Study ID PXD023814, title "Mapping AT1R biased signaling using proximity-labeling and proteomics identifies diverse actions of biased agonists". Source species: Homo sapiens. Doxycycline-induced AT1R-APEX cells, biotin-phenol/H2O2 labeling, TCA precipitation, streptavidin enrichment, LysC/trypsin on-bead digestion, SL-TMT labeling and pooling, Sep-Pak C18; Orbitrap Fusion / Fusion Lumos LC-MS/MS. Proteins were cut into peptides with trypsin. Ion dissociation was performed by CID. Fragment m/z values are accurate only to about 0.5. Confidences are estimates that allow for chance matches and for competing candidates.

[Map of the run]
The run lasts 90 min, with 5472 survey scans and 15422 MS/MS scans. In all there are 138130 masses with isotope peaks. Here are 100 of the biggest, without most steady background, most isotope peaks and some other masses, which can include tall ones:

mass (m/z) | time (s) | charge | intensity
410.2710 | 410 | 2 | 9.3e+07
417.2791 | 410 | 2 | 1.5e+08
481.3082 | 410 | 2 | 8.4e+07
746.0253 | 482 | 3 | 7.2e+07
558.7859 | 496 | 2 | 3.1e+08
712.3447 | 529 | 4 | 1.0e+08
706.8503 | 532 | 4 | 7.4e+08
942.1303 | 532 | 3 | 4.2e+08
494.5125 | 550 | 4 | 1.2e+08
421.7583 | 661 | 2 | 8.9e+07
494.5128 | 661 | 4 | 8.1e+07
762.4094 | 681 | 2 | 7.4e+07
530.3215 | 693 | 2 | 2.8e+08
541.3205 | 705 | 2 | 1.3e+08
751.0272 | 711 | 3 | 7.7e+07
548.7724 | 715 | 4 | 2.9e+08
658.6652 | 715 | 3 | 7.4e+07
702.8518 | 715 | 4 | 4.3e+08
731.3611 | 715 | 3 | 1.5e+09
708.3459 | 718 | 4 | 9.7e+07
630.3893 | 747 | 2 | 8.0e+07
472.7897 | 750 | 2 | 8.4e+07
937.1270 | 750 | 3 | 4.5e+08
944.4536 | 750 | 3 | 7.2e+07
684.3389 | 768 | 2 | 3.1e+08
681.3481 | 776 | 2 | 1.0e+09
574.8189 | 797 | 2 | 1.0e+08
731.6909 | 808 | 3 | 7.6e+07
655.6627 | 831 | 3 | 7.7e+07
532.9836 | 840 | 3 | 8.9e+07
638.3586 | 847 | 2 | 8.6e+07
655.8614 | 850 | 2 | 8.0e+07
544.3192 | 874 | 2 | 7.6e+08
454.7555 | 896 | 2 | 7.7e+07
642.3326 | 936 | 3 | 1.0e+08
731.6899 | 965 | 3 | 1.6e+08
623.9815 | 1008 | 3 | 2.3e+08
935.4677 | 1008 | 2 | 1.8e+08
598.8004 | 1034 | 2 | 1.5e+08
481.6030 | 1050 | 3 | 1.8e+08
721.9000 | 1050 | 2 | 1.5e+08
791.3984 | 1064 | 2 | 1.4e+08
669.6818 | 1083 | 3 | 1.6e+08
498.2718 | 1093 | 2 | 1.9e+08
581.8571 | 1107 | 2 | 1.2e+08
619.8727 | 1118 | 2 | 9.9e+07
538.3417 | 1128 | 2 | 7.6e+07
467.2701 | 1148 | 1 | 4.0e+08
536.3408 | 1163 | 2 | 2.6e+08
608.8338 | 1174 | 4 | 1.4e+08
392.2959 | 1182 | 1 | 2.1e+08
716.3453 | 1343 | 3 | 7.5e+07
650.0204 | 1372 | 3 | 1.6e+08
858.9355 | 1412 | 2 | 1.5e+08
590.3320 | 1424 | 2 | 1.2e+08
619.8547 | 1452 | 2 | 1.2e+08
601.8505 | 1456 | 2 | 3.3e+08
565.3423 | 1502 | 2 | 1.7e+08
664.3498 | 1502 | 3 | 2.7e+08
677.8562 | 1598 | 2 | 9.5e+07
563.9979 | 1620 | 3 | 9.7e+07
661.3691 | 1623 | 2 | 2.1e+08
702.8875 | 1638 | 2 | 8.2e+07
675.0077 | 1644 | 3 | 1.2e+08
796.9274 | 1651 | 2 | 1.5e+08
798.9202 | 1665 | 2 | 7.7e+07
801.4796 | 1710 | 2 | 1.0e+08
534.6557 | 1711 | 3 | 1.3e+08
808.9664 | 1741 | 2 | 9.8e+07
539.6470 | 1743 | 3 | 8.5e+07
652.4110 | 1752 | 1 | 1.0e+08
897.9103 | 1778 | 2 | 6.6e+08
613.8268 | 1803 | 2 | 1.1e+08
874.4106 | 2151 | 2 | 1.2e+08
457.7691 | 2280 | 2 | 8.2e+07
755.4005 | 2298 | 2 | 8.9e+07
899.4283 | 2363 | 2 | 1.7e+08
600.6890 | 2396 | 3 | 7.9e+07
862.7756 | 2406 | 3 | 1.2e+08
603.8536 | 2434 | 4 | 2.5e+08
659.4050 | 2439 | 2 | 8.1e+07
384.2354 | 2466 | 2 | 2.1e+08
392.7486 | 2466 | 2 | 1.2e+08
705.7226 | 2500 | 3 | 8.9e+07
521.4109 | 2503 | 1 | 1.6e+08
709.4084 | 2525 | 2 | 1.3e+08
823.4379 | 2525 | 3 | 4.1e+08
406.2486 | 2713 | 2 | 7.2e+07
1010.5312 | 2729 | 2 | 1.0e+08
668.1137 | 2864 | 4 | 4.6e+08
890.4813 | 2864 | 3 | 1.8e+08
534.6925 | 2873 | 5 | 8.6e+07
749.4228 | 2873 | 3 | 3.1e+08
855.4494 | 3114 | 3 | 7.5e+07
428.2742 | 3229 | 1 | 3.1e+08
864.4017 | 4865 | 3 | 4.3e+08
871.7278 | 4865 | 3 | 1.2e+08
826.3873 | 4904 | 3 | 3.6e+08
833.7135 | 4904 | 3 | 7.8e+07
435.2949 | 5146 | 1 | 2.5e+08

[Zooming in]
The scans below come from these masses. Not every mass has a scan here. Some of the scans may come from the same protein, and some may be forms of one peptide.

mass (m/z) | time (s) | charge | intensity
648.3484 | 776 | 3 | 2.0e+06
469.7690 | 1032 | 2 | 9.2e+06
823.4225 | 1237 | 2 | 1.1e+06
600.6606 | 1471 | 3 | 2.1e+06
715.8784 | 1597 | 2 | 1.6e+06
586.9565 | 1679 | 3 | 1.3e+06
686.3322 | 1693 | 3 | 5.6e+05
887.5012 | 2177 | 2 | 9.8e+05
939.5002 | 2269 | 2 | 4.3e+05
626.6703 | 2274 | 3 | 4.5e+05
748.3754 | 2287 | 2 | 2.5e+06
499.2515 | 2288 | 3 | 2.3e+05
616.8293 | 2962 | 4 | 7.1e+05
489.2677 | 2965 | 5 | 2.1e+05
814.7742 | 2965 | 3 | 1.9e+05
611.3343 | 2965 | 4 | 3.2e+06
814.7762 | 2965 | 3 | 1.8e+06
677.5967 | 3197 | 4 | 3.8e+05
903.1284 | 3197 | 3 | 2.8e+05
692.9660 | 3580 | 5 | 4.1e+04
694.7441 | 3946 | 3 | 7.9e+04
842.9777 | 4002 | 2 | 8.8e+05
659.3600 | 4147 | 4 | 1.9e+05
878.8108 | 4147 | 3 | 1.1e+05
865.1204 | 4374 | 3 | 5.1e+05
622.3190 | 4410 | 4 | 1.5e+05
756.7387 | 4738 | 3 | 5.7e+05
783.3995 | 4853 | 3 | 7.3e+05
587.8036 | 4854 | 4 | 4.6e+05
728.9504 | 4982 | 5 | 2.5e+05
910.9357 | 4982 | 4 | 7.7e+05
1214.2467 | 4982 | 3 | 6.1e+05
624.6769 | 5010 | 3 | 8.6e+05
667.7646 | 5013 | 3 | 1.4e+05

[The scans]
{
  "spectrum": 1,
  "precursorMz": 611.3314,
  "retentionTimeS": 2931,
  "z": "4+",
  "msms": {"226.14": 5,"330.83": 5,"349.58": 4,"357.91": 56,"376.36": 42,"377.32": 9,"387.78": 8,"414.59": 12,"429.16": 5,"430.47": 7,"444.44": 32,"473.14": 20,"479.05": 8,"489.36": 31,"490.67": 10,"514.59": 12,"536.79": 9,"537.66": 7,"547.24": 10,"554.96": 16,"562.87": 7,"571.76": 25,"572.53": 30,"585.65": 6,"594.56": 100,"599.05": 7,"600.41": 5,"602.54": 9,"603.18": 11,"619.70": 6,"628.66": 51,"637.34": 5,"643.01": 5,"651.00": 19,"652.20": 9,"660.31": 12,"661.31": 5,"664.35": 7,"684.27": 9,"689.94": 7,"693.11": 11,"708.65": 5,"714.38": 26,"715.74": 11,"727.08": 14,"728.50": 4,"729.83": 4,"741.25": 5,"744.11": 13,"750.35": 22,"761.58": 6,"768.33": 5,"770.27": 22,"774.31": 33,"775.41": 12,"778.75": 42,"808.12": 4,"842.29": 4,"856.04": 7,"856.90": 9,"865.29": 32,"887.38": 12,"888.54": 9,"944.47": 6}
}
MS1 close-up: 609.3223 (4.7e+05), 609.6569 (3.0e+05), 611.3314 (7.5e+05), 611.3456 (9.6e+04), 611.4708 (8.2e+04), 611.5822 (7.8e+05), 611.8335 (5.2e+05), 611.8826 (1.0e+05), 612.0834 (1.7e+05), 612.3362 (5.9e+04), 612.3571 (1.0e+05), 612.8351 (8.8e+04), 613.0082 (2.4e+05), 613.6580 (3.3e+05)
Sequence: (tmt)-DMALNIGNEIDAQNPQIK(tmt) (0.99)
Source protein: Synaptosomal-associated protein 23 (SNAP23, O00161)
Peak annotations: 594.56 = b9++; 357.91 = y4++; 628.66 = y9++; 778.75 = y12++; 376.36 = y1; 774.31 = b5; 865.29 = b14++; 489.36 = y2; 714.38 = y4; 571.76 = y8++; 750.35 = y11++; 651.00 = b10++; 744.11 = b12++; 775.41 = b5 isotope; 660.31 = b4; 887.38 = b6; 693.11 = y10++; 547.24 = b3; 377.32 = y1 isotope; 888.54 = b6 isotope; 944.47 = b7; 600.41 = y3-NH3; 661.31 = b4 isotope

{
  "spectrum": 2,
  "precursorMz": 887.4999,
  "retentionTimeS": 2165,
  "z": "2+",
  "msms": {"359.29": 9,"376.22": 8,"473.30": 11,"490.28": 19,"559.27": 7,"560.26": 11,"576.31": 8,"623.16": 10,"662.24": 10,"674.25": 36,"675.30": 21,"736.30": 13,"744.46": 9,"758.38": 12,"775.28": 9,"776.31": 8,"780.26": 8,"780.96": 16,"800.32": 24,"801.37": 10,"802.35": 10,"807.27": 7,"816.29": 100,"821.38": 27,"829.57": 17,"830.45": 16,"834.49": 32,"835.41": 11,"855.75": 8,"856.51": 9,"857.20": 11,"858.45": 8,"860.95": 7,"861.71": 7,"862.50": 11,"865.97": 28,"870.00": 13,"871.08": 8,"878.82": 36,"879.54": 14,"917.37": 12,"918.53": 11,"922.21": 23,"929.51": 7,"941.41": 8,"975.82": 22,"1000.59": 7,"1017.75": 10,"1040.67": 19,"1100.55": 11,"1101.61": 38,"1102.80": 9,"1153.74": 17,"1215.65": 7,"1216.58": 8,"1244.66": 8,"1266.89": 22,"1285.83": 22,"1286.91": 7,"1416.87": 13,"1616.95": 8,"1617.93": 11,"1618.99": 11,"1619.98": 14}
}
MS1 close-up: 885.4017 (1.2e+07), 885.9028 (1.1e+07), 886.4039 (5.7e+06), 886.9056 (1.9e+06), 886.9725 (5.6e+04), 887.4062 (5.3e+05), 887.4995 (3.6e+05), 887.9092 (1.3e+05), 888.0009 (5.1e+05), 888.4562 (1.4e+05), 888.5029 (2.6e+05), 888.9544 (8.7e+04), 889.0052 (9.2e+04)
Sequence: (tmt)-ESLDTAAVVQVGISR (0.90)
Source protein: E3 ubiquitin-protein ligase RBBP6 (RBBP6, Q7Z6E9)
Peak annotations: 878.82 = prec-H2O++; 674.25 = b4; 917.37 = b7; 758.38 = y7; 1100.55 = y11; 359.29 = b1; 775.28 = b5; 559.27 = b3

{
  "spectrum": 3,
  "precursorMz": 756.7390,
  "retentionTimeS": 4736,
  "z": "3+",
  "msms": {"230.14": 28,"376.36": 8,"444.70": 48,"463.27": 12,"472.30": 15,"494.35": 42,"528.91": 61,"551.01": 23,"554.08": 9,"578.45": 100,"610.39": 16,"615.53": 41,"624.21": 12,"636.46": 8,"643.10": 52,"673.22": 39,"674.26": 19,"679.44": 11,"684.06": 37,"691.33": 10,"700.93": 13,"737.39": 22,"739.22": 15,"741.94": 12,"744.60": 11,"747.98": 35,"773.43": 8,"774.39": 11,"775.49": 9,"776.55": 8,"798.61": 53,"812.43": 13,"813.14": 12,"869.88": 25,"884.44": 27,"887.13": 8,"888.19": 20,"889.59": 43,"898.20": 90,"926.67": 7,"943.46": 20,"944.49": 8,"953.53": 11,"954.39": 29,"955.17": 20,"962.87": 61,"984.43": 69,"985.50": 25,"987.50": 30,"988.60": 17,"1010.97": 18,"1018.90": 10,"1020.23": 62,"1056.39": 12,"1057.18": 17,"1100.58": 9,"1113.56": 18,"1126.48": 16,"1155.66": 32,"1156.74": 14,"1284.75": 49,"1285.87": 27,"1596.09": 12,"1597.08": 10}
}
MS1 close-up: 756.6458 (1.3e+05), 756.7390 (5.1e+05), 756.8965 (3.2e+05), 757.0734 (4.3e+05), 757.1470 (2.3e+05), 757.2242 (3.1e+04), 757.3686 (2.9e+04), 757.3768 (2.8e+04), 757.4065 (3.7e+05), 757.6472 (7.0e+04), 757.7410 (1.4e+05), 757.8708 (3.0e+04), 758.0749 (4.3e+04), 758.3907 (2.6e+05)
Sequence: (tmt)-LLQETELVEPLTPSGAMPN (0.90)
Source protein: Receptor tyrosine-protein kinase erbB-2 (ERBB2, P04626)
Peak annotations: 578.45 = b8++; 984.43 = y10; 1020.23 = b17++; 528.91 = b7++; 798.61 = b12++; 643.10 = b9++; 1284.75 = b9; 673.22 = y7; 747.98 = b11++; 1155.66 = b8; 230.14 = y2; 1285.87 = b9 isotope; 985.50 = y10 isotope; 943.46 = b6; 674.26 = y7 isotope; 1113.56 = y11; 1010.97 = b17-H2O++; 472.30 = b6++ or y5-NH3; 1156.74 = b8 isotope; 774.39 = y8; 691.33 = b10++; 944.49 = b6 isotope; 926.67 = b6-NH3

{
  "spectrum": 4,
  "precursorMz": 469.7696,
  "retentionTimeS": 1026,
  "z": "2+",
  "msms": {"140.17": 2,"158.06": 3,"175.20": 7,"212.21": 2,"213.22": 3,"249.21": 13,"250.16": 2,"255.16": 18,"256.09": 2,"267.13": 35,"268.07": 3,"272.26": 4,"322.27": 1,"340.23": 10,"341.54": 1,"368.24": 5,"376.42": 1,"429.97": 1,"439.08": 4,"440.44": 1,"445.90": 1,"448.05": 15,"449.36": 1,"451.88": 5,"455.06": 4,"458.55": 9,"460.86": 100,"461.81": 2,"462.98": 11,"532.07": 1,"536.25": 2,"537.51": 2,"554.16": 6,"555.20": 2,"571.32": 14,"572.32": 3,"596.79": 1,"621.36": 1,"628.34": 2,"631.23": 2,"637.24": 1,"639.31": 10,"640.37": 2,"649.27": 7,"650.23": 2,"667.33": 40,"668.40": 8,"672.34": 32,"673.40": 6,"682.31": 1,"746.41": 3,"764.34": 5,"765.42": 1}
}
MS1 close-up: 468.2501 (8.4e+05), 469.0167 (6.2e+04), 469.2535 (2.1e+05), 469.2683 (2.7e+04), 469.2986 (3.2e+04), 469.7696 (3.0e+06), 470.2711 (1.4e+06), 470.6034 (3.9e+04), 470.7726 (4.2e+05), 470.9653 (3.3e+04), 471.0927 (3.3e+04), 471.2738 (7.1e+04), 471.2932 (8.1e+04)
Sequence: unidentified

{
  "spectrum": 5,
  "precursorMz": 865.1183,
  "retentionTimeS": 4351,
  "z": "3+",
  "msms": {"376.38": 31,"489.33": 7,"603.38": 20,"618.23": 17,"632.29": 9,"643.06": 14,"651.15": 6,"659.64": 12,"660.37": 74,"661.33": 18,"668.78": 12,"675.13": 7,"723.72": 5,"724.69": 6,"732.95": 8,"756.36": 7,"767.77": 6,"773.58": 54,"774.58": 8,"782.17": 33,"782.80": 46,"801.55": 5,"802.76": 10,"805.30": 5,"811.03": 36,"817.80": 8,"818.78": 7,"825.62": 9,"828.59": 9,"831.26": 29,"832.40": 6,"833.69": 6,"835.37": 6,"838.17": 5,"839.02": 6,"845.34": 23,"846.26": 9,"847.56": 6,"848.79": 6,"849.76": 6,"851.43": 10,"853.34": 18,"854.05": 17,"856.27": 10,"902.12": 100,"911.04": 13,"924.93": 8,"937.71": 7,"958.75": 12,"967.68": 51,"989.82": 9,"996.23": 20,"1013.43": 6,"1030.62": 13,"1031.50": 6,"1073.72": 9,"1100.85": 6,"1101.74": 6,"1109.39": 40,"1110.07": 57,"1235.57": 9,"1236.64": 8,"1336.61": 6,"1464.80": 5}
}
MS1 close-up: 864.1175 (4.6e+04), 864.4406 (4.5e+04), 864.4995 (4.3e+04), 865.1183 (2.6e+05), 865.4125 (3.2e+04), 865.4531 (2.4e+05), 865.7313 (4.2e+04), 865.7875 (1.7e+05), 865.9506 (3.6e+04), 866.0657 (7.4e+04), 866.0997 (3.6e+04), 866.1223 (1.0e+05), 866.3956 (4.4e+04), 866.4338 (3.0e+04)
Sequence: (tmt)-EDEM(ox)EENLTQVGSILGNLK(tmt) (0.99)
Source protein: Synaptosomal-associated protein 23 (SNAP23, O00161)
Peak annotations: 902.12 = b14-H2O++; 660.37 = y4; 773.58 = y5; 967.68 = b15++; 782.80 = b11++; 811.03 = b12++; 376.38 = y1; 845.34 = b13-H2O++; 603.38 = y3 or b3; 996.23 = y16++ or b16++; 661.33 = y4 isotope; 1030.62 = y8; 911.04 = b14++; 958.75 = b15-H2O++; 668.78 = b9++; 851.43 = a5; 1235.57 = b8; 774.58 = y5 isotope; 1236.64 = b8 isotope; 732.95 = b10++; 489.33 = y2; 1336.61 = b9; 1031.50 = y8 isotope; 1464.80 = b10

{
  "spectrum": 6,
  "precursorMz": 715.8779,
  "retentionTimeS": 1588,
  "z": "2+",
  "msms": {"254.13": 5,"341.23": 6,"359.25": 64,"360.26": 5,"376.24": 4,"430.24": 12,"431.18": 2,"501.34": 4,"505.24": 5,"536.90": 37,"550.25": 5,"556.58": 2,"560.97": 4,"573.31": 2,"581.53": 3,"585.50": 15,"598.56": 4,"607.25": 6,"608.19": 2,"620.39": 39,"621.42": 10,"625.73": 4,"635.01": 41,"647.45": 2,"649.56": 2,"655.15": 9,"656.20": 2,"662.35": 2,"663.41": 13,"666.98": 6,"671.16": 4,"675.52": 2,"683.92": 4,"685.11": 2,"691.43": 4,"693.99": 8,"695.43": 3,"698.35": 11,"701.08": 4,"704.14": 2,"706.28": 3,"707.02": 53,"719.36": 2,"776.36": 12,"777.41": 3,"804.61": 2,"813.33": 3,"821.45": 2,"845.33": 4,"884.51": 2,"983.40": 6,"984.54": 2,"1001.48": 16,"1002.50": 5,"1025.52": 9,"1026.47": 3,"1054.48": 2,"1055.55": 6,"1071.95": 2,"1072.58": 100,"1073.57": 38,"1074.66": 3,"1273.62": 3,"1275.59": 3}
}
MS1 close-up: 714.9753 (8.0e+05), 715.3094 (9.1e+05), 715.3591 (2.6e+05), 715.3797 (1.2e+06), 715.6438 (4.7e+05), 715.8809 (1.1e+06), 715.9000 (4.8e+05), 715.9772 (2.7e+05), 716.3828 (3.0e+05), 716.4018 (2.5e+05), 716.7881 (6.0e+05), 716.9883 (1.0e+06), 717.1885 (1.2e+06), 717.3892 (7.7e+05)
Sequence: (tmt)-FQDVGPQAPVGS (0.99)
Source protein: Drebrin-like protein (DBNL, Q9UJU6)
Peak annotations: 1072.58 = b8; 359.25 = y4; 707.02 = prec-H2O++; 620.39 = b3; 1073.57 = b8 isotope; 1001.48 = b7; 430.24 = y5; 776.36 = b5; 621.42 = b3 isotope; 655.15 = y7; 341.23 = y4-H2O; 1055.55 = b8-NH3; 983.40 = b7-H2O; 360.26 = y4 isotope; 1002.50 = b7 isotope; 505.24 = b2; 691.43 = a4; 777.41 = b5 isotope; 695.43 = y8-NH3; 719.36 = b4; 431.18 = y5 isotope; 656.20 = y7 isotope

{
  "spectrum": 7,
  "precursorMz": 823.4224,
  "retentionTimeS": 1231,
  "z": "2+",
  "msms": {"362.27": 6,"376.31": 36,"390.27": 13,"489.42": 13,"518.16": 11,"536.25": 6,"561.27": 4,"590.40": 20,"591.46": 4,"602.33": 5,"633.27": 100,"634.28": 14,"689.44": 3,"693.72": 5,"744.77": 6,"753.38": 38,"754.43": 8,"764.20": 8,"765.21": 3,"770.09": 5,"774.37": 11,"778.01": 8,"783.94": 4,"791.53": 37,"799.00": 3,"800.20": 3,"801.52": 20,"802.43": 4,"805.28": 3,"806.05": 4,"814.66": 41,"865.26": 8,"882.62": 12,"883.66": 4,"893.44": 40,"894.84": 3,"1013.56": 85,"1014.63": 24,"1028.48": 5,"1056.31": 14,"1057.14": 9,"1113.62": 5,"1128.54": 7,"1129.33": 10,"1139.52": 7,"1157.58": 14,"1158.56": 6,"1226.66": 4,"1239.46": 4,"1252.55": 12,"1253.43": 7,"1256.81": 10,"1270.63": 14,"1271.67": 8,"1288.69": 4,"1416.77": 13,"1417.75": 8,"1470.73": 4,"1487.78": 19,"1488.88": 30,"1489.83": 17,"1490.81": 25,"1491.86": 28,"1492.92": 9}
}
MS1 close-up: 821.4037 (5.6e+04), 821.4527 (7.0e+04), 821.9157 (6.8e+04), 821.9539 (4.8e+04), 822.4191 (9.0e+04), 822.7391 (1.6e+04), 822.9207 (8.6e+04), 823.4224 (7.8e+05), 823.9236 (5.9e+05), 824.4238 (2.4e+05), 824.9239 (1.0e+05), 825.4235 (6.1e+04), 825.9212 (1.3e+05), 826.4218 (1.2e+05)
Sequence: (tmt)-C(cam)QDMEYTIK(tmt) (0.99)
Source protein: Angiomotin-like protein 1 (AMOTL1, Q8IY63)
Peak annotations: 633.27 = b3; 1013.56 = y6; 814.66 = prec-H2O++; 893.44 = b5; 753.38 = y4; 376.31 = y1; 1014.63 = y6 isotope; 590.40 = y3; 1157.58 = b7; 634.28 = b3 isotope; 1270.63 = b8; 489.42 = y2; 390.27 = b1; 1252.55 = b8-H2O; 882.62 = y5; 518.16 = b2; 1256.81 = y8; 1271.67 = b8 isotope; 754.43 = y4 isotope; 1253.43 = b8-H2O isotope; 1139.52 = b7-H2O; 1128.54 = y7; 362.27 = a1; 1158.56 = b7 isotope; 1028.48 = a6; 883.66 = y5 isotope; 591.46 = y3 isotope

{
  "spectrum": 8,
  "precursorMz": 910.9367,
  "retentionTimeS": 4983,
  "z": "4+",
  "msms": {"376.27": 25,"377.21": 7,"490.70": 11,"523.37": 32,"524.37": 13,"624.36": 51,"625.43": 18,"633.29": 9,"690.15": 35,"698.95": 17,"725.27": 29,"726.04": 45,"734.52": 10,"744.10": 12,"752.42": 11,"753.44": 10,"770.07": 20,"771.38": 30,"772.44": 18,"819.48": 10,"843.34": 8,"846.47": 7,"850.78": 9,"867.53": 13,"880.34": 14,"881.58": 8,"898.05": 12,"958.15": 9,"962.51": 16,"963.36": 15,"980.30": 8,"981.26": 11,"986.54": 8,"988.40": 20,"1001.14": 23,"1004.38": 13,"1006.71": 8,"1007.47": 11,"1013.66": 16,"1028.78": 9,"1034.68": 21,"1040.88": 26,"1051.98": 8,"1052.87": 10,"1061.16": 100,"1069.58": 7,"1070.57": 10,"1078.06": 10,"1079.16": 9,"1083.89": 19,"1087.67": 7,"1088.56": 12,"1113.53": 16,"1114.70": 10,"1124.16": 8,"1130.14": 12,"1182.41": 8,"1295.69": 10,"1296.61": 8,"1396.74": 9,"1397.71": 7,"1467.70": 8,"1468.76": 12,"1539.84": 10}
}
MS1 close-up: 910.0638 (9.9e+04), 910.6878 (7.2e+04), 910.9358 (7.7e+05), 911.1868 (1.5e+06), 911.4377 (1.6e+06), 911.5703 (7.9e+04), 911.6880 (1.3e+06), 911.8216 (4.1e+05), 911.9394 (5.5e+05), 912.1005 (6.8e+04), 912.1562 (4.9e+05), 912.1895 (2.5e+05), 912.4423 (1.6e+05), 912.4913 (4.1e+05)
Sequence: (tmt)-DEYDDLSDLTAAQQETLSDWESQFTFK(tmt) (0.99)
Source protein: Membrane-associated progesterone receptor component 1 (PGRMC1, O00264)
Peak annotations: 624.36 = y3; 523.37 = y2; 771.38 = y4; 376.27 = y1; 988.40 = y14++; 772.44 = y4 isotope; 625.43 = y3 isotope; 698.95 = b10++; 962.51 = b15++ or b6-H2O; 524.37 = y2 isotope; 898.05 = b14++; 752.42 = b4 or y10++; 1295.69 = b9; 1396.74 = b10; 1051.98 = y15++; 1296.61 = b9 isotope; 980.30 = b6; 986.54 = y6; 1182.41 = b8; 1467.70 = b11; 1069.58 = b17++; 1397.71 = b10 isotope; 377.21 = y1 isotope; 1087.67 = y16++

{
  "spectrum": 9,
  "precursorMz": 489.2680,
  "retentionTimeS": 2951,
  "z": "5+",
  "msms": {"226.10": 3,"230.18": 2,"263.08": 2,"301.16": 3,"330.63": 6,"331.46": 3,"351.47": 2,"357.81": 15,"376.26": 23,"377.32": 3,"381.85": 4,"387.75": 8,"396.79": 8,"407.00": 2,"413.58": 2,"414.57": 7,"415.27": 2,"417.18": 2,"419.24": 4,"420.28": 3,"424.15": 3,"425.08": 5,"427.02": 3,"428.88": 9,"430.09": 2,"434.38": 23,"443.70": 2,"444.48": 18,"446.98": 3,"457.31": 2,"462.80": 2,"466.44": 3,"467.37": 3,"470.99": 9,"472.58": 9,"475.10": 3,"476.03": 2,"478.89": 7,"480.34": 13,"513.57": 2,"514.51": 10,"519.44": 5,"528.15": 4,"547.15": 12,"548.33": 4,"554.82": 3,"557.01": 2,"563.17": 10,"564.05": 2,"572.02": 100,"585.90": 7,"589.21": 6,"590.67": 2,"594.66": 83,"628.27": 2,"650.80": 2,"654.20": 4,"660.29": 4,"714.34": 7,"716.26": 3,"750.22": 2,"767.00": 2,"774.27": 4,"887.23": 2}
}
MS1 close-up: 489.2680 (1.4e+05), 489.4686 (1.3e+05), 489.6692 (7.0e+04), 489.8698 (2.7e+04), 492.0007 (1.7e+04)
Same neutral mass as scan 1, at another charge and at about the same time. The peaks in common include scan 1's b4, b5, b9++, y1, y4, y4++, y8++ and y9++.
Sequence: (tmt)-DMALNIGNEIDAQNPQIK(tmt) (0.99)
Source protein: Synaptosomal-associated protein 23 (SNAP23, O00161)
Peak annotations: 572.02 = y8++; 594.66 = b9++; 376.26 = y1; 444.48 = b6++; 357.81 = y4++; 547.15 = b3; 514.51 = y7++; 714.34 = y4; 660.29 = b4; 774.27 = b5; 548.33 = b3 isotope; 377.32 = y1 isotope; 628.27 = y9++

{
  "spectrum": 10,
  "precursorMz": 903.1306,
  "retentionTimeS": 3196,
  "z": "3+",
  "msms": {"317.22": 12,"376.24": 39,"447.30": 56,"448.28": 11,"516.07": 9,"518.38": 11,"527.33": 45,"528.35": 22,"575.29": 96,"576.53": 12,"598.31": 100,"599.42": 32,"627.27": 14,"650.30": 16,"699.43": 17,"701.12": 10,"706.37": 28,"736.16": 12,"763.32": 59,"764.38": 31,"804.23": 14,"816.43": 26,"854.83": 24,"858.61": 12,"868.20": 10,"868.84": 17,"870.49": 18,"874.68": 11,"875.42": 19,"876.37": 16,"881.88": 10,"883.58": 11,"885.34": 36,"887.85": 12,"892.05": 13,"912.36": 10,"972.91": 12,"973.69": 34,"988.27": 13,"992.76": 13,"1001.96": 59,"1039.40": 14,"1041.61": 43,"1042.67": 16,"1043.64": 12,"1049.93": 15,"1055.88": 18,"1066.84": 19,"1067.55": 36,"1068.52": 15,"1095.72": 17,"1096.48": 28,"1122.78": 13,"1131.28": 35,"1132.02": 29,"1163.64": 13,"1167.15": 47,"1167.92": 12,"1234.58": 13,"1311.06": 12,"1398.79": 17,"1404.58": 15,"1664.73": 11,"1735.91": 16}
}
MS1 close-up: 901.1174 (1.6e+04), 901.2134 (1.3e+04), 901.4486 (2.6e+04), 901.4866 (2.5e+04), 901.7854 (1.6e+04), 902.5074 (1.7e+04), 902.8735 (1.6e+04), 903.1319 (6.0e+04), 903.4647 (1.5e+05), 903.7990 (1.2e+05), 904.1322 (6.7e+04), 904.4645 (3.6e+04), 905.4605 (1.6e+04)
Sequence: (tmt)-SPLAPSEGAGSDVFDGDLGMGAAK(tmt) (0.99)
Source protein: Receptor tyrosine-protein kinase erbB-2 (ERBB2, P04626)
Peak annotations: 598.31 = b4; 575.29 = y4; 1001.96 = b19++; 763.32 = y6; 447.30 = y2; 527.33 = b3; 376.24 = y1; 1131.28 = b22++; 599.42 = b4 isotope; 764.38 = y6 isotope; 706.37 = y5; 1096.48 = b10; 1066.84 = b20++; 1055.88 = y20++; 870.49 = y16++; 699.43 = b13++; 1095.72 = b21++; 650.30 = b12++; 1039.40 = b9; 1163.64 = y10; 317.22 = b1; 972.91 = b18++; 448.28 = y2 isotope; 518.38 = y3

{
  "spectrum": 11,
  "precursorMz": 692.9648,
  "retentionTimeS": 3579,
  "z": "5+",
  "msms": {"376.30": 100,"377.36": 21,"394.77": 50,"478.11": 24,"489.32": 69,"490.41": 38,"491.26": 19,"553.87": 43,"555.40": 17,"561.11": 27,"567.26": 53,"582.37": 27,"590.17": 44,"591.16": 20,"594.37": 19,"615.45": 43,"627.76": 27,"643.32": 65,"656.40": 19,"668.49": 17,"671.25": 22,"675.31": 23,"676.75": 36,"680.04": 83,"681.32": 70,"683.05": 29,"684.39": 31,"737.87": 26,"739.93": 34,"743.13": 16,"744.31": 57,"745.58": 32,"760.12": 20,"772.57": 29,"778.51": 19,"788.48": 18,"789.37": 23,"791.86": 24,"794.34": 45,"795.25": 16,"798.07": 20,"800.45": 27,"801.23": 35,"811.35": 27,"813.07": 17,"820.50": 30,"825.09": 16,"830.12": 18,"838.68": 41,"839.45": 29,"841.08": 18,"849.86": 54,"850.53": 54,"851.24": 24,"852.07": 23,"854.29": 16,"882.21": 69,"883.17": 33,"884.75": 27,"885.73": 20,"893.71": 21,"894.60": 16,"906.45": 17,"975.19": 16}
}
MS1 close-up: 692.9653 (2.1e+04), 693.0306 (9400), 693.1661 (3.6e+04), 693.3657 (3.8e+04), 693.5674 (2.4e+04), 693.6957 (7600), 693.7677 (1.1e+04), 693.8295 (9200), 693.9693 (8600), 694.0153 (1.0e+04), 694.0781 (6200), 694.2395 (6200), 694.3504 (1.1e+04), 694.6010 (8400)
Sequence: (tmt)-QVSVTNDGSQLGALVSPEC(cam)GDLSEPTTLK(tmt) (0.90)
Source protein: IQ motif and SEC7 domain-containing protein 1 (IQSEC1, Q6DN90)
Peak annotations: 376.30 = y1; 882.21 = y14++; 489.32 = y2; 643.32 = b4; 744.31 = b5; 849.86 = b15++; 590.17 = y3; 800.45 = b14++; 377.36 = y1 isotope; 893.71 = b16++; 591.16 = y3 isotope; 788.48 = y5

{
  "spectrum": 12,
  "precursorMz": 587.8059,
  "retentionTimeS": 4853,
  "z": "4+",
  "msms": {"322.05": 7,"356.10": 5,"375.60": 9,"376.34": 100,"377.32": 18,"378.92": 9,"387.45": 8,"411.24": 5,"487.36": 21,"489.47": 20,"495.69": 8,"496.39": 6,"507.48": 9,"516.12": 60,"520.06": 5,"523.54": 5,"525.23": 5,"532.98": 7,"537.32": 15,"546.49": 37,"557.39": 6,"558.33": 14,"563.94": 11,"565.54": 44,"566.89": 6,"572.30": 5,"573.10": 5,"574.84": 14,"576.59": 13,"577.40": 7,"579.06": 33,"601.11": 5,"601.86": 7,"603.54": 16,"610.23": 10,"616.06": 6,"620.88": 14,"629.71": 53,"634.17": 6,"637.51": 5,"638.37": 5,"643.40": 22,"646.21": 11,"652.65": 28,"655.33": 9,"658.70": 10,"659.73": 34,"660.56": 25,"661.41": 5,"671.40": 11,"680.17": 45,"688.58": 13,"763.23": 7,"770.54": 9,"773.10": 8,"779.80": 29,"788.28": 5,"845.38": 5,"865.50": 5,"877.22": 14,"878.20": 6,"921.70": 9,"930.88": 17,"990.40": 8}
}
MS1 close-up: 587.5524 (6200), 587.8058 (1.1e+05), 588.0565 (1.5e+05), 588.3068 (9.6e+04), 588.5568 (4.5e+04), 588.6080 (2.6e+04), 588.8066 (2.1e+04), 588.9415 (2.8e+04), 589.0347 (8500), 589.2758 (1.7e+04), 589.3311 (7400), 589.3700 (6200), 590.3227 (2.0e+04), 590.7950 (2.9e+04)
Against scan 5, the neutral mass is about 245.14 Da lighter. Recurring here: that scan's y1, y2 and y4. Shifted by that mass, divided by the ion's charge: that scan's b8 to 990.40, b9++ to 546.49, b10++ to 610.23, b12++ to 688.58.
Sequence: EDEMEENLTQVGSILGNLK(tmt) (0.90)
Source protein: Synaptosomal-associated protein 23 (SNAP23, O00161)
Peak annotations: 376.34 = y1; 516.12 = y8++; 629.71 = y10++; 680.17 = y11++; 565.54 = y9++; 546.49 = b9++; 659.73 = b11++; 660.56 = y4; 487.36 = y7++ or b4-H2O; 489.47 = y2; 377.32 = y1 isotope; 603.54 = y3; 537.32 = b9-H2O++; 688.58 = b12++; 610.23 = b10++; 921.70 = b17-H2O++; 990.40 = b8; 387.45 = y5++; 763.23 = b6; 634.17 = b5; 661.41 = y4 isotope

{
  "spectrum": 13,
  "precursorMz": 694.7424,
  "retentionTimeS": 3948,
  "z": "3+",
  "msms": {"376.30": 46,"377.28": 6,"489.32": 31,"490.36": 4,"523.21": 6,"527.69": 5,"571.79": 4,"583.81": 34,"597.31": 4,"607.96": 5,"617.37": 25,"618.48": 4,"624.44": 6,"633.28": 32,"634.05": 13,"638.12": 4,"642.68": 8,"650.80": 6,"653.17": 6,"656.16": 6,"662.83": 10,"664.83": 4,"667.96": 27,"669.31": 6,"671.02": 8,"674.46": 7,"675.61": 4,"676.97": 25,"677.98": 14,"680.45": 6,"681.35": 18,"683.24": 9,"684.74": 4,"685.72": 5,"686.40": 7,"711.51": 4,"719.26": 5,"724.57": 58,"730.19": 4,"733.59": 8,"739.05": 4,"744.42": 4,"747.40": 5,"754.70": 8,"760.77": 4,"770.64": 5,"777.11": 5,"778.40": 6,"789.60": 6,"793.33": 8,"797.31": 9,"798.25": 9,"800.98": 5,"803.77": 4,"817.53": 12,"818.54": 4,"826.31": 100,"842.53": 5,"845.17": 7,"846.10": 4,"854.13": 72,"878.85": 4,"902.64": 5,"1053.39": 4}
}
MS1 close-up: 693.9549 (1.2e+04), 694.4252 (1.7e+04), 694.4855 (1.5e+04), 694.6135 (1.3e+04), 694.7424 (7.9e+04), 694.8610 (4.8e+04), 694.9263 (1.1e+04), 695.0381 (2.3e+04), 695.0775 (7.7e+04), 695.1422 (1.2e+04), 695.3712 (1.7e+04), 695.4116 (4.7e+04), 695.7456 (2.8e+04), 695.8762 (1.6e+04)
Sequence: (tmt)-ELPPEEELVSLQLK(tmt) (0.85) / (tmt)-DQPNERQVRIQLK(tmt) (0.05)
The fragments do not clearly separate these candidates.
Source protein: Neuroligin-2 (NLGN2, Q8NFZ4)
Peak annotations for the leading candidate: 854.13 = b13++; 724.57 = b11-H2O++; 376.30 = y1; 583.81 = b8++; 633.28 = b9++; 489.32 = y2; 667.96 = b10-H2O++; 676.97 = b10++; 617.37 = y3; 817.53 = y5; 377.28 = y1 isotope; 818.54 = y5 isotope; 618.48 = y3 isotope; 1053.39 = b7; 490.36 = y2 isotope

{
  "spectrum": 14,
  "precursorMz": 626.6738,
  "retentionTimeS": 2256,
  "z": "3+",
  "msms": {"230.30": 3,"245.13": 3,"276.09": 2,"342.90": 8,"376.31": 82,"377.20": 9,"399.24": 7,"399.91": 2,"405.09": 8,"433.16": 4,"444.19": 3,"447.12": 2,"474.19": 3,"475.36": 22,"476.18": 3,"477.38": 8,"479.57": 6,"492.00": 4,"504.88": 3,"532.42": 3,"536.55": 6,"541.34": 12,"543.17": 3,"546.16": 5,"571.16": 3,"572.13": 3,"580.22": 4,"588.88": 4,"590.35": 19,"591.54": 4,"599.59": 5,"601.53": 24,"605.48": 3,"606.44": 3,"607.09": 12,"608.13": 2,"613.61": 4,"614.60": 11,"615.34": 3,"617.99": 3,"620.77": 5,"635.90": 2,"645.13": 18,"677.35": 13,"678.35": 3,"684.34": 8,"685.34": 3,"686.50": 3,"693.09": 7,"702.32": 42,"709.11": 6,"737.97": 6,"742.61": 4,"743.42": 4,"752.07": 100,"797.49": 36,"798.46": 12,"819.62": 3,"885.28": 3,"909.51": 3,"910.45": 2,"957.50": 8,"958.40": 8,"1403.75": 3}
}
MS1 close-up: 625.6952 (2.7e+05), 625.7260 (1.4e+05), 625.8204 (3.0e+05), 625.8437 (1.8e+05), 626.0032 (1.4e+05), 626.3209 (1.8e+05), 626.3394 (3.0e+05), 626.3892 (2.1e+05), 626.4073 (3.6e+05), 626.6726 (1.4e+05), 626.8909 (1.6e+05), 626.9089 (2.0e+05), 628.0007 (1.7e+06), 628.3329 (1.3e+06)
Sequence: (tmt)-LNNLIC(cam)DESDVK(tmt) (0.99)
Source protein: Isoform 3 of Elongator complex protein 4 (ELP4, Q96EB1-3) (or a close relative)
Peak annotations: 752.07 = b11++; 376.31 = y1; 702.32 = b10++; 797.49 = b5; 601.53 = b8++; 475.36 = y2; 590.35 = y3; 645.13 = b9++; 677.35 = y4; 798.46 = b5 isotope; 541.34 = y7++; 377.20 = y1 isotope; 957.50 = b6; 684.34 = b4; 591.54 = y3 isotope; 678.35 = y4 isotope; 685.34 = b4 isotope; 476.18 = y2 isotope; 571.16 = b3; 635.90 = b9-H2O++

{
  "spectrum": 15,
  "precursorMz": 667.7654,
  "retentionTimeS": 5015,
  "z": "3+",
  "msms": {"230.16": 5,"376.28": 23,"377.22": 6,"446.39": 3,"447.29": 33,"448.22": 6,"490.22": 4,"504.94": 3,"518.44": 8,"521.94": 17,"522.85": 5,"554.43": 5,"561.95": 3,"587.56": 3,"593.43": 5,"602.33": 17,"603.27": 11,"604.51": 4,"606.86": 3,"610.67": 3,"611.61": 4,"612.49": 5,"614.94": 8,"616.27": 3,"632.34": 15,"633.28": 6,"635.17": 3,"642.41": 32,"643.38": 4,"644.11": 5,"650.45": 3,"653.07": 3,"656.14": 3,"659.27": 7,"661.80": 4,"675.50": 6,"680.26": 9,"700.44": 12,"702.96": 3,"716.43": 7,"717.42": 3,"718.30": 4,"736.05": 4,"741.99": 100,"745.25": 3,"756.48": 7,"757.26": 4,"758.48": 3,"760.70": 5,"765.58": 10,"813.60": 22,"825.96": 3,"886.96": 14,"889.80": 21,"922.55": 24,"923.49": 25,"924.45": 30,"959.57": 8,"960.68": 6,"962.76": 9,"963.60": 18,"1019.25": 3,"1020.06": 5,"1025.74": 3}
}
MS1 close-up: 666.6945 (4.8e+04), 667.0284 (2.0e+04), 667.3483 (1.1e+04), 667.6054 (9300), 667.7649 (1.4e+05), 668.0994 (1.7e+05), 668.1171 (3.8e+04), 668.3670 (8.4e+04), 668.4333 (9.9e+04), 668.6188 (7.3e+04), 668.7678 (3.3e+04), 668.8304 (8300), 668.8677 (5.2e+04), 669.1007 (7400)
Sequence: (tmt)-FLLLGLRPFIPEK(tmt) (0.90)
Source protein: Cerebral cavernous malformations 2 protein (CCM2, Q9BSQ5)
Peak annotations: 376.28 = y1; 521.94 = b7++; 602.33 = y3; 959.57 = y6; 614.94 = y8++; 716.43 = b4; 960.68 = y6 isotope; 490.22 = b2; 717.42 = b4 isotope

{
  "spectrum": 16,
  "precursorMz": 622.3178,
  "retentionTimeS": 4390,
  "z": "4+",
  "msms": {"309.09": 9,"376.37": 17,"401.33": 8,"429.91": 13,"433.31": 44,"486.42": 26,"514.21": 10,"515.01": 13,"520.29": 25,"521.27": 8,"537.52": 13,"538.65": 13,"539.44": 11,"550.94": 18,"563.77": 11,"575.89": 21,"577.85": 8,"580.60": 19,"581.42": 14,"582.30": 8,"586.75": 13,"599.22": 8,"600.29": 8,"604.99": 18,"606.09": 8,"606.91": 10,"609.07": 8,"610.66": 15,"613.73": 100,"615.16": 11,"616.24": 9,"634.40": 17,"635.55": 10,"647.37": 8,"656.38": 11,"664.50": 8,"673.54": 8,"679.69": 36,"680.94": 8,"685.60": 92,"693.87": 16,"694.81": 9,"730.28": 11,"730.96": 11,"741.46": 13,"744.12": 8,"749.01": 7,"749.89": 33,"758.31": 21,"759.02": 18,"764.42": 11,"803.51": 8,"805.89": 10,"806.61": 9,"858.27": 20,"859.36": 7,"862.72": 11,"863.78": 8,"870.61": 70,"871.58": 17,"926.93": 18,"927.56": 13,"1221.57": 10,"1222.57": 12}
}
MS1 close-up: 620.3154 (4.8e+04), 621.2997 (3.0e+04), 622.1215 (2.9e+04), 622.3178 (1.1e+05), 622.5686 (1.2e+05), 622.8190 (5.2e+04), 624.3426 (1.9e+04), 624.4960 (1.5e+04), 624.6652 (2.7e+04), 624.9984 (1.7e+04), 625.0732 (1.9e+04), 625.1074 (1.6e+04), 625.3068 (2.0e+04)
Sequence: (tmt)-VAGTGEGGLEEMVEELNSGK(tmt) and a sodium ion in place of a proton (+21.982 Da), position not fixed by the fragments (0.90)
Source protein: Drebrin-like protein (DBNL, Q9UJU6)
Peak annotations: 870.61 = b15++; 433.31 = y2; 520.29 = y3; 758.31 = y11++; 926.93 = b16++; 550.94 = b10++; 376.37 = y1; 634.40 = y4; 693.87 = y10++; 805.89 = b14++ or y12-H2O++; 521.27 = y3 isotope

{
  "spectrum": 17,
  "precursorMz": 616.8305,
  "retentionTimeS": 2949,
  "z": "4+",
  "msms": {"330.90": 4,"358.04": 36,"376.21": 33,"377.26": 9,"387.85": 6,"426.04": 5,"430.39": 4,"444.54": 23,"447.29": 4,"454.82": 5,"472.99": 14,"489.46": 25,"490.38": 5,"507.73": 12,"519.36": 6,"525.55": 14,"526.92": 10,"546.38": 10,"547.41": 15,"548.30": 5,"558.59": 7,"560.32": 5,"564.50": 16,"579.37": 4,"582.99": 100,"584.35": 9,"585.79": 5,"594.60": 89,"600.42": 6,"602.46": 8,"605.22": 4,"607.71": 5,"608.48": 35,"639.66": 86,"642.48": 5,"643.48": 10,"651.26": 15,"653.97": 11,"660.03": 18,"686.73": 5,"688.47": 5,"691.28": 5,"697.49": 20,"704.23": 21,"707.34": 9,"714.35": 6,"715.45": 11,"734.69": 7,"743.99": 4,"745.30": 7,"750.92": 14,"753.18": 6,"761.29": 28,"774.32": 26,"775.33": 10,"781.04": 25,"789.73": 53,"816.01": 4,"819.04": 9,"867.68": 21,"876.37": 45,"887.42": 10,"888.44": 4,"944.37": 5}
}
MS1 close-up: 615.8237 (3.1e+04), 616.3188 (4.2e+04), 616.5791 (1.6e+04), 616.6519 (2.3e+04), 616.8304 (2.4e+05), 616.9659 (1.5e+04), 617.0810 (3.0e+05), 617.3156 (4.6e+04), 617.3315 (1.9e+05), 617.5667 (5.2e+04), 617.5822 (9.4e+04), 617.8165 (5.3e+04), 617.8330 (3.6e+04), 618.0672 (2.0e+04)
Sequence: none found

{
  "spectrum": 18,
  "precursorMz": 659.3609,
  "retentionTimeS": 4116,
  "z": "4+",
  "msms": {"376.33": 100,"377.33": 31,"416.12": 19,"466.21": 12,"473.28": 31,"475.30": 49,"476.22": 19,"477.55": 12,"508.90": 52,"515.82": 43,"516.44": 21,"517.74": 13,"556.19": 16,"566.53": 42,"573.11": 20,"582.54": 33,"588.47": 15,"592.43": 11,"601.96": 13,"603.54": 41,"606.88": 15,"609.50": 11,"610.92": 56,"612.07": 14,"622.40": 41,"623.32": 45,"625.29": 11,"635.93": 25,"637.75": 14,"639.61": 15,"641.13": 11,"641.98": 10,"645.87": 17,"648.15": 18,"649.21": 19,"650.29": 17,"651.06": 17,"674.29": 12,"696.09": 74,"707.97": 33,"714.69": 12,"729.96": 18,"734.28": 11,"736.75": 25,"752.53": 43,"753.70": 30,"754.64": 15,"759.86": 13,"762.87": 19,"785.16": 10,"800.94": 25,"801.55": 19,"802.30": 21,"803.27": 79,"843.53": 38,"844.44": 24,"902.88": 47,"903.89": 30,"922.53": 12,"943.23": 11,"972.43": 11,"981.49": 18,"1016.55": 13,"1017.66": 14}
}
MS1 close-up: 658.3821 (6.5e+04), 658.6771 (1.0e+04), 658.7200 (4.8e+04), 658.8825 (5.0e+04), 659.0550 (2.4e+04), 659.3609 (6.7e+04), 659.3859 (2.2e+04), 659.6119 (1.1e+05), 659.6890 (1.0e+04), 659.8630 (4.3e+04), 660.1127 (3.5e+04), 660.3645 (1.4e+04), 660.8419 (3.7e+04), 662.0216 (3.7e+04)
Sequence: (tmt)-C(cam)EDVETAEGVALTVTGVAQVK(tmt) (0.99)
Source protein: Flotillin-2 (FLOT2, Q14254)
Peak annotations: 376.33 = y1; 803.27 = b13++; 696.09 = b11++; 475.30 = y2; 902.88 = b15++; 623.32 = y10++; 752.53 = b12++; 515.82 = y8++; 566.53 = y9++; 603.54 = y3; 843.53 = b14-H2O++; 707.97 = y12++; 377.33 = y1 isotope; 736.75 = y13++; 800.94 = y14++; 476.22 = y2 isotope; 1016.55 = b18++ or b7-H2O; 674.29 = y4

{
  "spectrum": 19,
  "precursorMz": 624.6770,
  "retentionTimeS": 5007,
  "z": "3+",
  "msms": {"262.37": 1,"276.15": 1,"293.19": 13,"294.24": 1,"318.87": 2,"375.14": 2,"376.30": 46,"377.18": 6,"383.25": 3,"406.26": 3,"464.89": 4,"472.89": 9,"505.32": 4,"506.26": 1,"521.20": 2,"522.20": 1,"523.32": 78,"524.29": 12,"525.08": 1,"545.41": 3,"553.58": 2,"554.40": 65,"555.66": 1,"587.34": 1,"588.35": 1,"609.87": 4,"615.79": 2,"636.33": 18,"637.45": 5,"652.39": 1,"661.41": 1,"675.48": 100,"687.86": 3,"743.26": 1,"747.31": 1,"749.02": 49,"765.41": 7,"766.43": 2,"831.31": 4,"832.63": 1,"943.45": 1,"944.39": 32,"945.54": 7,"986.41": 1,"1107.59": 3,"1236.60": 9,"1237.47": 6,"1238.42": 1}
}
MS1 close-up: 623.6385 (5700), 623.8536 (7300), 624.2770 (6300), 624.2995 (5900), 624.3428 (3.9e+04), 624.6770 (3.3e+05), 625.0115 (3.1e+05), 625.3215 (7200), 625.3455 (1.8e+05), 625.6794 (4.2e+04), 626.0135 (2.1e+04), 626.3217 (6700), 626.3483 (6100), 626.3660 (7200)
Sequence: (tmt)-DLEEDLYELFK(tmt) (0.99)
Source protein: Phosphatidylinositol 4-kinase type 2-alpha (PI4K2A, Q9BTU6)
Peak annotations: 675.48 = b9++; 523.32 = y2; 554.40 = b7++; 749.02 = b10++; 376.30 = y1; 944.39 = b6; 636.33 = y3; 524.29 = y2 isotope; 472.89 = b6++; 1236.60 = b8; 945.54 = b6 isotope; 765.41 = y4; 1237.47 = b8 isotope; 377.18 = y1 isotope; 637.45 = y3 isotope; 505.32 = y2-H2O; 831.31 = b5; 464.89 = y5++; 609.87 = b8-H2O++; 545.41 = b7-H2O++; 1107.59 = b7; 383.25 = y4++; 318.87 = y3++; 766.43 = y4 isotope; 506.26 = y2-H2O isotope

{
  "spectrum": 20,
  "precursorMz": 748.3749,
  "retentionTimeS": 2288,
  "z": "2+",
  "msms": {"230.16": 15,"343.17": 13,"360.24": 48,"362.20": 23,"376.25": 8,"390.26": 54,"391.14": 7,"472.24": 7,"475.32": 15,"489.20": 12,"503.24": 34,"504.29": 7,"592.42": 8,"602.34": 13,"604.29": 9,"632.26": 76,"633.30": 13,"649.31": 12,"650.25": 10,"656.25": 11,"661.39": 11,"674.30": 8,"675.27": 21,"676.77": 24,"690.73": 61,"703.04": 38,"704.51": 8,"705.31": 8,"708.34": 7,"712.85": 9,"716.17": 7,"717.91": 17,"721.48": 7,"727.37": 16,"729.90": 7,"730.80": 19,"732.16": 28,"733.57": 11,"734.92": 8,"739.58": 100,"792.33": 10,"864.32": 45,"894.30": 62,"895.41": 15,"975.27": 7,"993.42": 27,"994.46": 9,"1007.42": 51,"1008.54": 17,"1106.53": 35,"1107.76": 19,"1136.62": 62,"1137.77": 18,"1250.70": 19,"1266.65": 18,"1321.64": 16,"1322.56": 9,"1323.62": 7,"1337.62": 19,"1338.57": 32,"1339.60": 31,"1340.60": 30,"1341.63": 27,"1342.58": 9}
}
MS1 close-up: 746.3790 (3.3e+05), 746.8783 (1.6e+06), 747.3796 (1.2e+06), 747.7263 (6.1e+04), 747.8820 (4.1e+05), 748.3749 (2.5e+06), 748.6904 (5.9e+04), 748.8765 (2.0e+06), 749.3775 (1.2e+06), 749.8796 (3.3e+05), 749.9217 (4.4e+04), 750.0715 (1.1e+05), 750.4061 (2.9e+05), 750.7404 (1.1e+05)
Sequence: (tmt)-C(cam)LEDFIENAR (0.99)
Source protein: Eukaryotic translation initiation factor 3 subunit E (EIF3E, P60228)
Peak annotations: 739.58 = prec-H2O++; 632.26 = b3; 1136.62 = b7; 894.30 = b5; 390.26 = b1; 1007.42 = b6; 360.24 = y3; 864.32 = y7; 1106.53 = y9; 503.24 = b2; 993.42 = y8; 362.20 = a1; 1250.70 = b8; 1137.77 = b7 isotope; 1008.54 = b6 isotope; 1321.64 = b9; 475.32 = a2; 895.41 = b5 isotope; 602.34 = y5; 343.17 = y3-NH3; 633.30 = b3 isotope; 489.20 = y4; 994.46 = y8 isotope; 1322.56 = b9 isotope; 604.29 = a3; 504.29 = b2 isotope; 975.27 = y8-H2O; 472.24 = y4-NH3; 391.14 = b1 isotope

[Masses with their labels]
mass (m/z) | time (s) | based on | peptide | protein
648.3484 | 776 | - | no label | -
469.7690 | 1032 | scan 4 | no label | -
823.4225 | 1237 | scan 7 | (tmt)-C(cam)QDMEYTIK(tmt) | AMOTL1
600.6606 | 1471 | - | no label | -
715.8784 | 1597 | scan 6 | (tmt)-FQDVGPQAPVGS | DBNL
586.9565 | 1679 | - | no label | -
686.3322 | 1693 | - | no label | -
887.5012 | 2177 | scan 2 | (tmt)-ESLDTAAVVQVGISR | RBBP6
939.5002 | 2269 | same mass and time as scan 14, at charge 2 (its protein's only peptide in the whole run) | (tmt)-LNNLIC(cam)DESDVK(tmt) | ELP4 (or a close relative) (rests on one peptide)
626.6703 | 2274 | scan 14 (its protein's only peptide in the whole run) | (tmt)-LNNLIC(cam)DESDVK(tmt) | ELP4 (or a close relative) (rests on one peptide)
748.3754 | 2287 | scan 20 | (tmt)-C(cam)LEDFIENAR | EIF3E
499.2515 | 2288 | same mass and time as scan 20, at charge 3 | (tmt)-C(cam)LEDFIENAR | EIF3E
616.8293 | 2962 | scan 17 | no label | -
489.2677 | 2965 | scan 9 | (tmt)-DMALNIGNEIDAQNPQIK(tmt) | SNAP23
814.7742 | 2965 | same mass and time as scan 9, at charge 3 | (tmt)-DMALNIGNEIDAQNPQIK(tmt) | SNAP23
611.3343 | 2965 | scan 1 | (tmt)-DMALNIGNEIDAQNPQIK(tmt) | SNAP23
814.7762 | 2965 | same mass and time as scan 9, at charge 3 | (tmt)-DMALNIGNEIDAQNPQIK(tmt) | SNAP23
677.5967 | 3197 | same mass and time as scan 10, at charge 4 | (tmt)-SPLAPSEGAGSDVFDGDLGMGAAK(tmt) | ERBB2
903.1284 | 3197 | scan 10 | (tmt)-SPLAPSEGAGSDVFDGDLGMGAAK(tmt) | ERBB2
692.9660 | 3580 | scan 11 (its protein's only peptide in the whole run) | (tmt)-QVSVTNDGSQLGALVSPEC(cam)GDLSEPTTLK(tmt) | IQSEC1 (rests on one peptide)
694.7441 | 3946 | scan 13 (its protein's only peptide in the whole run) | (tmt)-ELPPEEELVSLQLK(tmt) | NLGN2 (rests on one peptide)
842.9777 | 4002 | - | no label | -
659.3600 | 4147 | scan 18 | (tmt)-C(cam)EDVETAEGVALTVTGVAQVK(tmt) | FLOT2
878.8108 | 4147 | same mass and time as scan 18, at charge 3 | (tmt)-C(cam)EDVETAEGVALTVTGVAQVK(tmt) | FLOT2
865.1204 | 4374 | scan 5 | (tmt)-EDEM(ox)EENLTQVGSILGNLK(tmt) | SNAP23
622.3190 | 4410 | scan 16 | (tmt)-VAGTGEGGLEEMVEELNSGK(tmt), carrying a sodium ion in place of a proton (+21.982 Da) at an undetermined site | DBNL
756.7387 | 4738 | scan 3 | (tmt)-LLQETELVEPLTPSGAMPN | ERBB2
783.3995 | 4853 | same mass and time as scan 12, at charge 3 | EDEMEENLTQVGSILGNLK(tmt) | SNAP23
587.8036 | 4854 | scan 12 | EDEMEENLTQVGSILGNLK(tmt) | SNAP23
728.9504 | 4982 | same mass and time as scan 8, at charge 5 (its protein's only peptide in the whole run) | (tmt)-DEYDDLSDLTAAQQETLSDWESQFTFK(tmt) | PGRMC1 (rests on one peptide)
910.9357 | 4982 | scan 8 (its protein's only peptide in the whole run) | (tmt)-DEYDDLSDLTAAQQETLSDWESQFTFK(tmt) | PGRMC1 (rests on one peptide)
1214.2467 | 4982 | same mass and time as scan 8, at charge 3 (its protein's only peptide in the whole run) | (tmt)-DEYDDLSDLTAAQQETLSDWESQFTFK(tmt) | PGRMC1 (rests on one peptide)
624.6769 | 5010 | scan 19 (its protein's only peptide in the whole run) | (tmt)-DLEEDLYELFK(tmt) | PI4K2A (rests on one peptide)
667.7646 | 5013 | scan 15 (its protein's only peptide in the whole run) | (tmt)-FLLLGLRPFIPEK(tmt) | CCM2 (rests on one peptide)

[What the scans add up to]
- Scans 1, 5, 9 and 12: 2 peptides of Synaptosomal-associated protein 23 (SNAP23, O00161). These scans cover residues 149-185 of its 211 residues.
- Scans 3 and 10: 2 peptides of Receptor tyrosine-protein kinase erbB-2 (ERBB2, P04626). These scans cover residues 690-708 and 1073-1096 of its 1255 residues.
- Scans 6 and 16: 2 peptides of Drebrin-like protein (DBNL, Q9UJU6). These scans cover residues 42-61 and 149-160 of its 430 residues.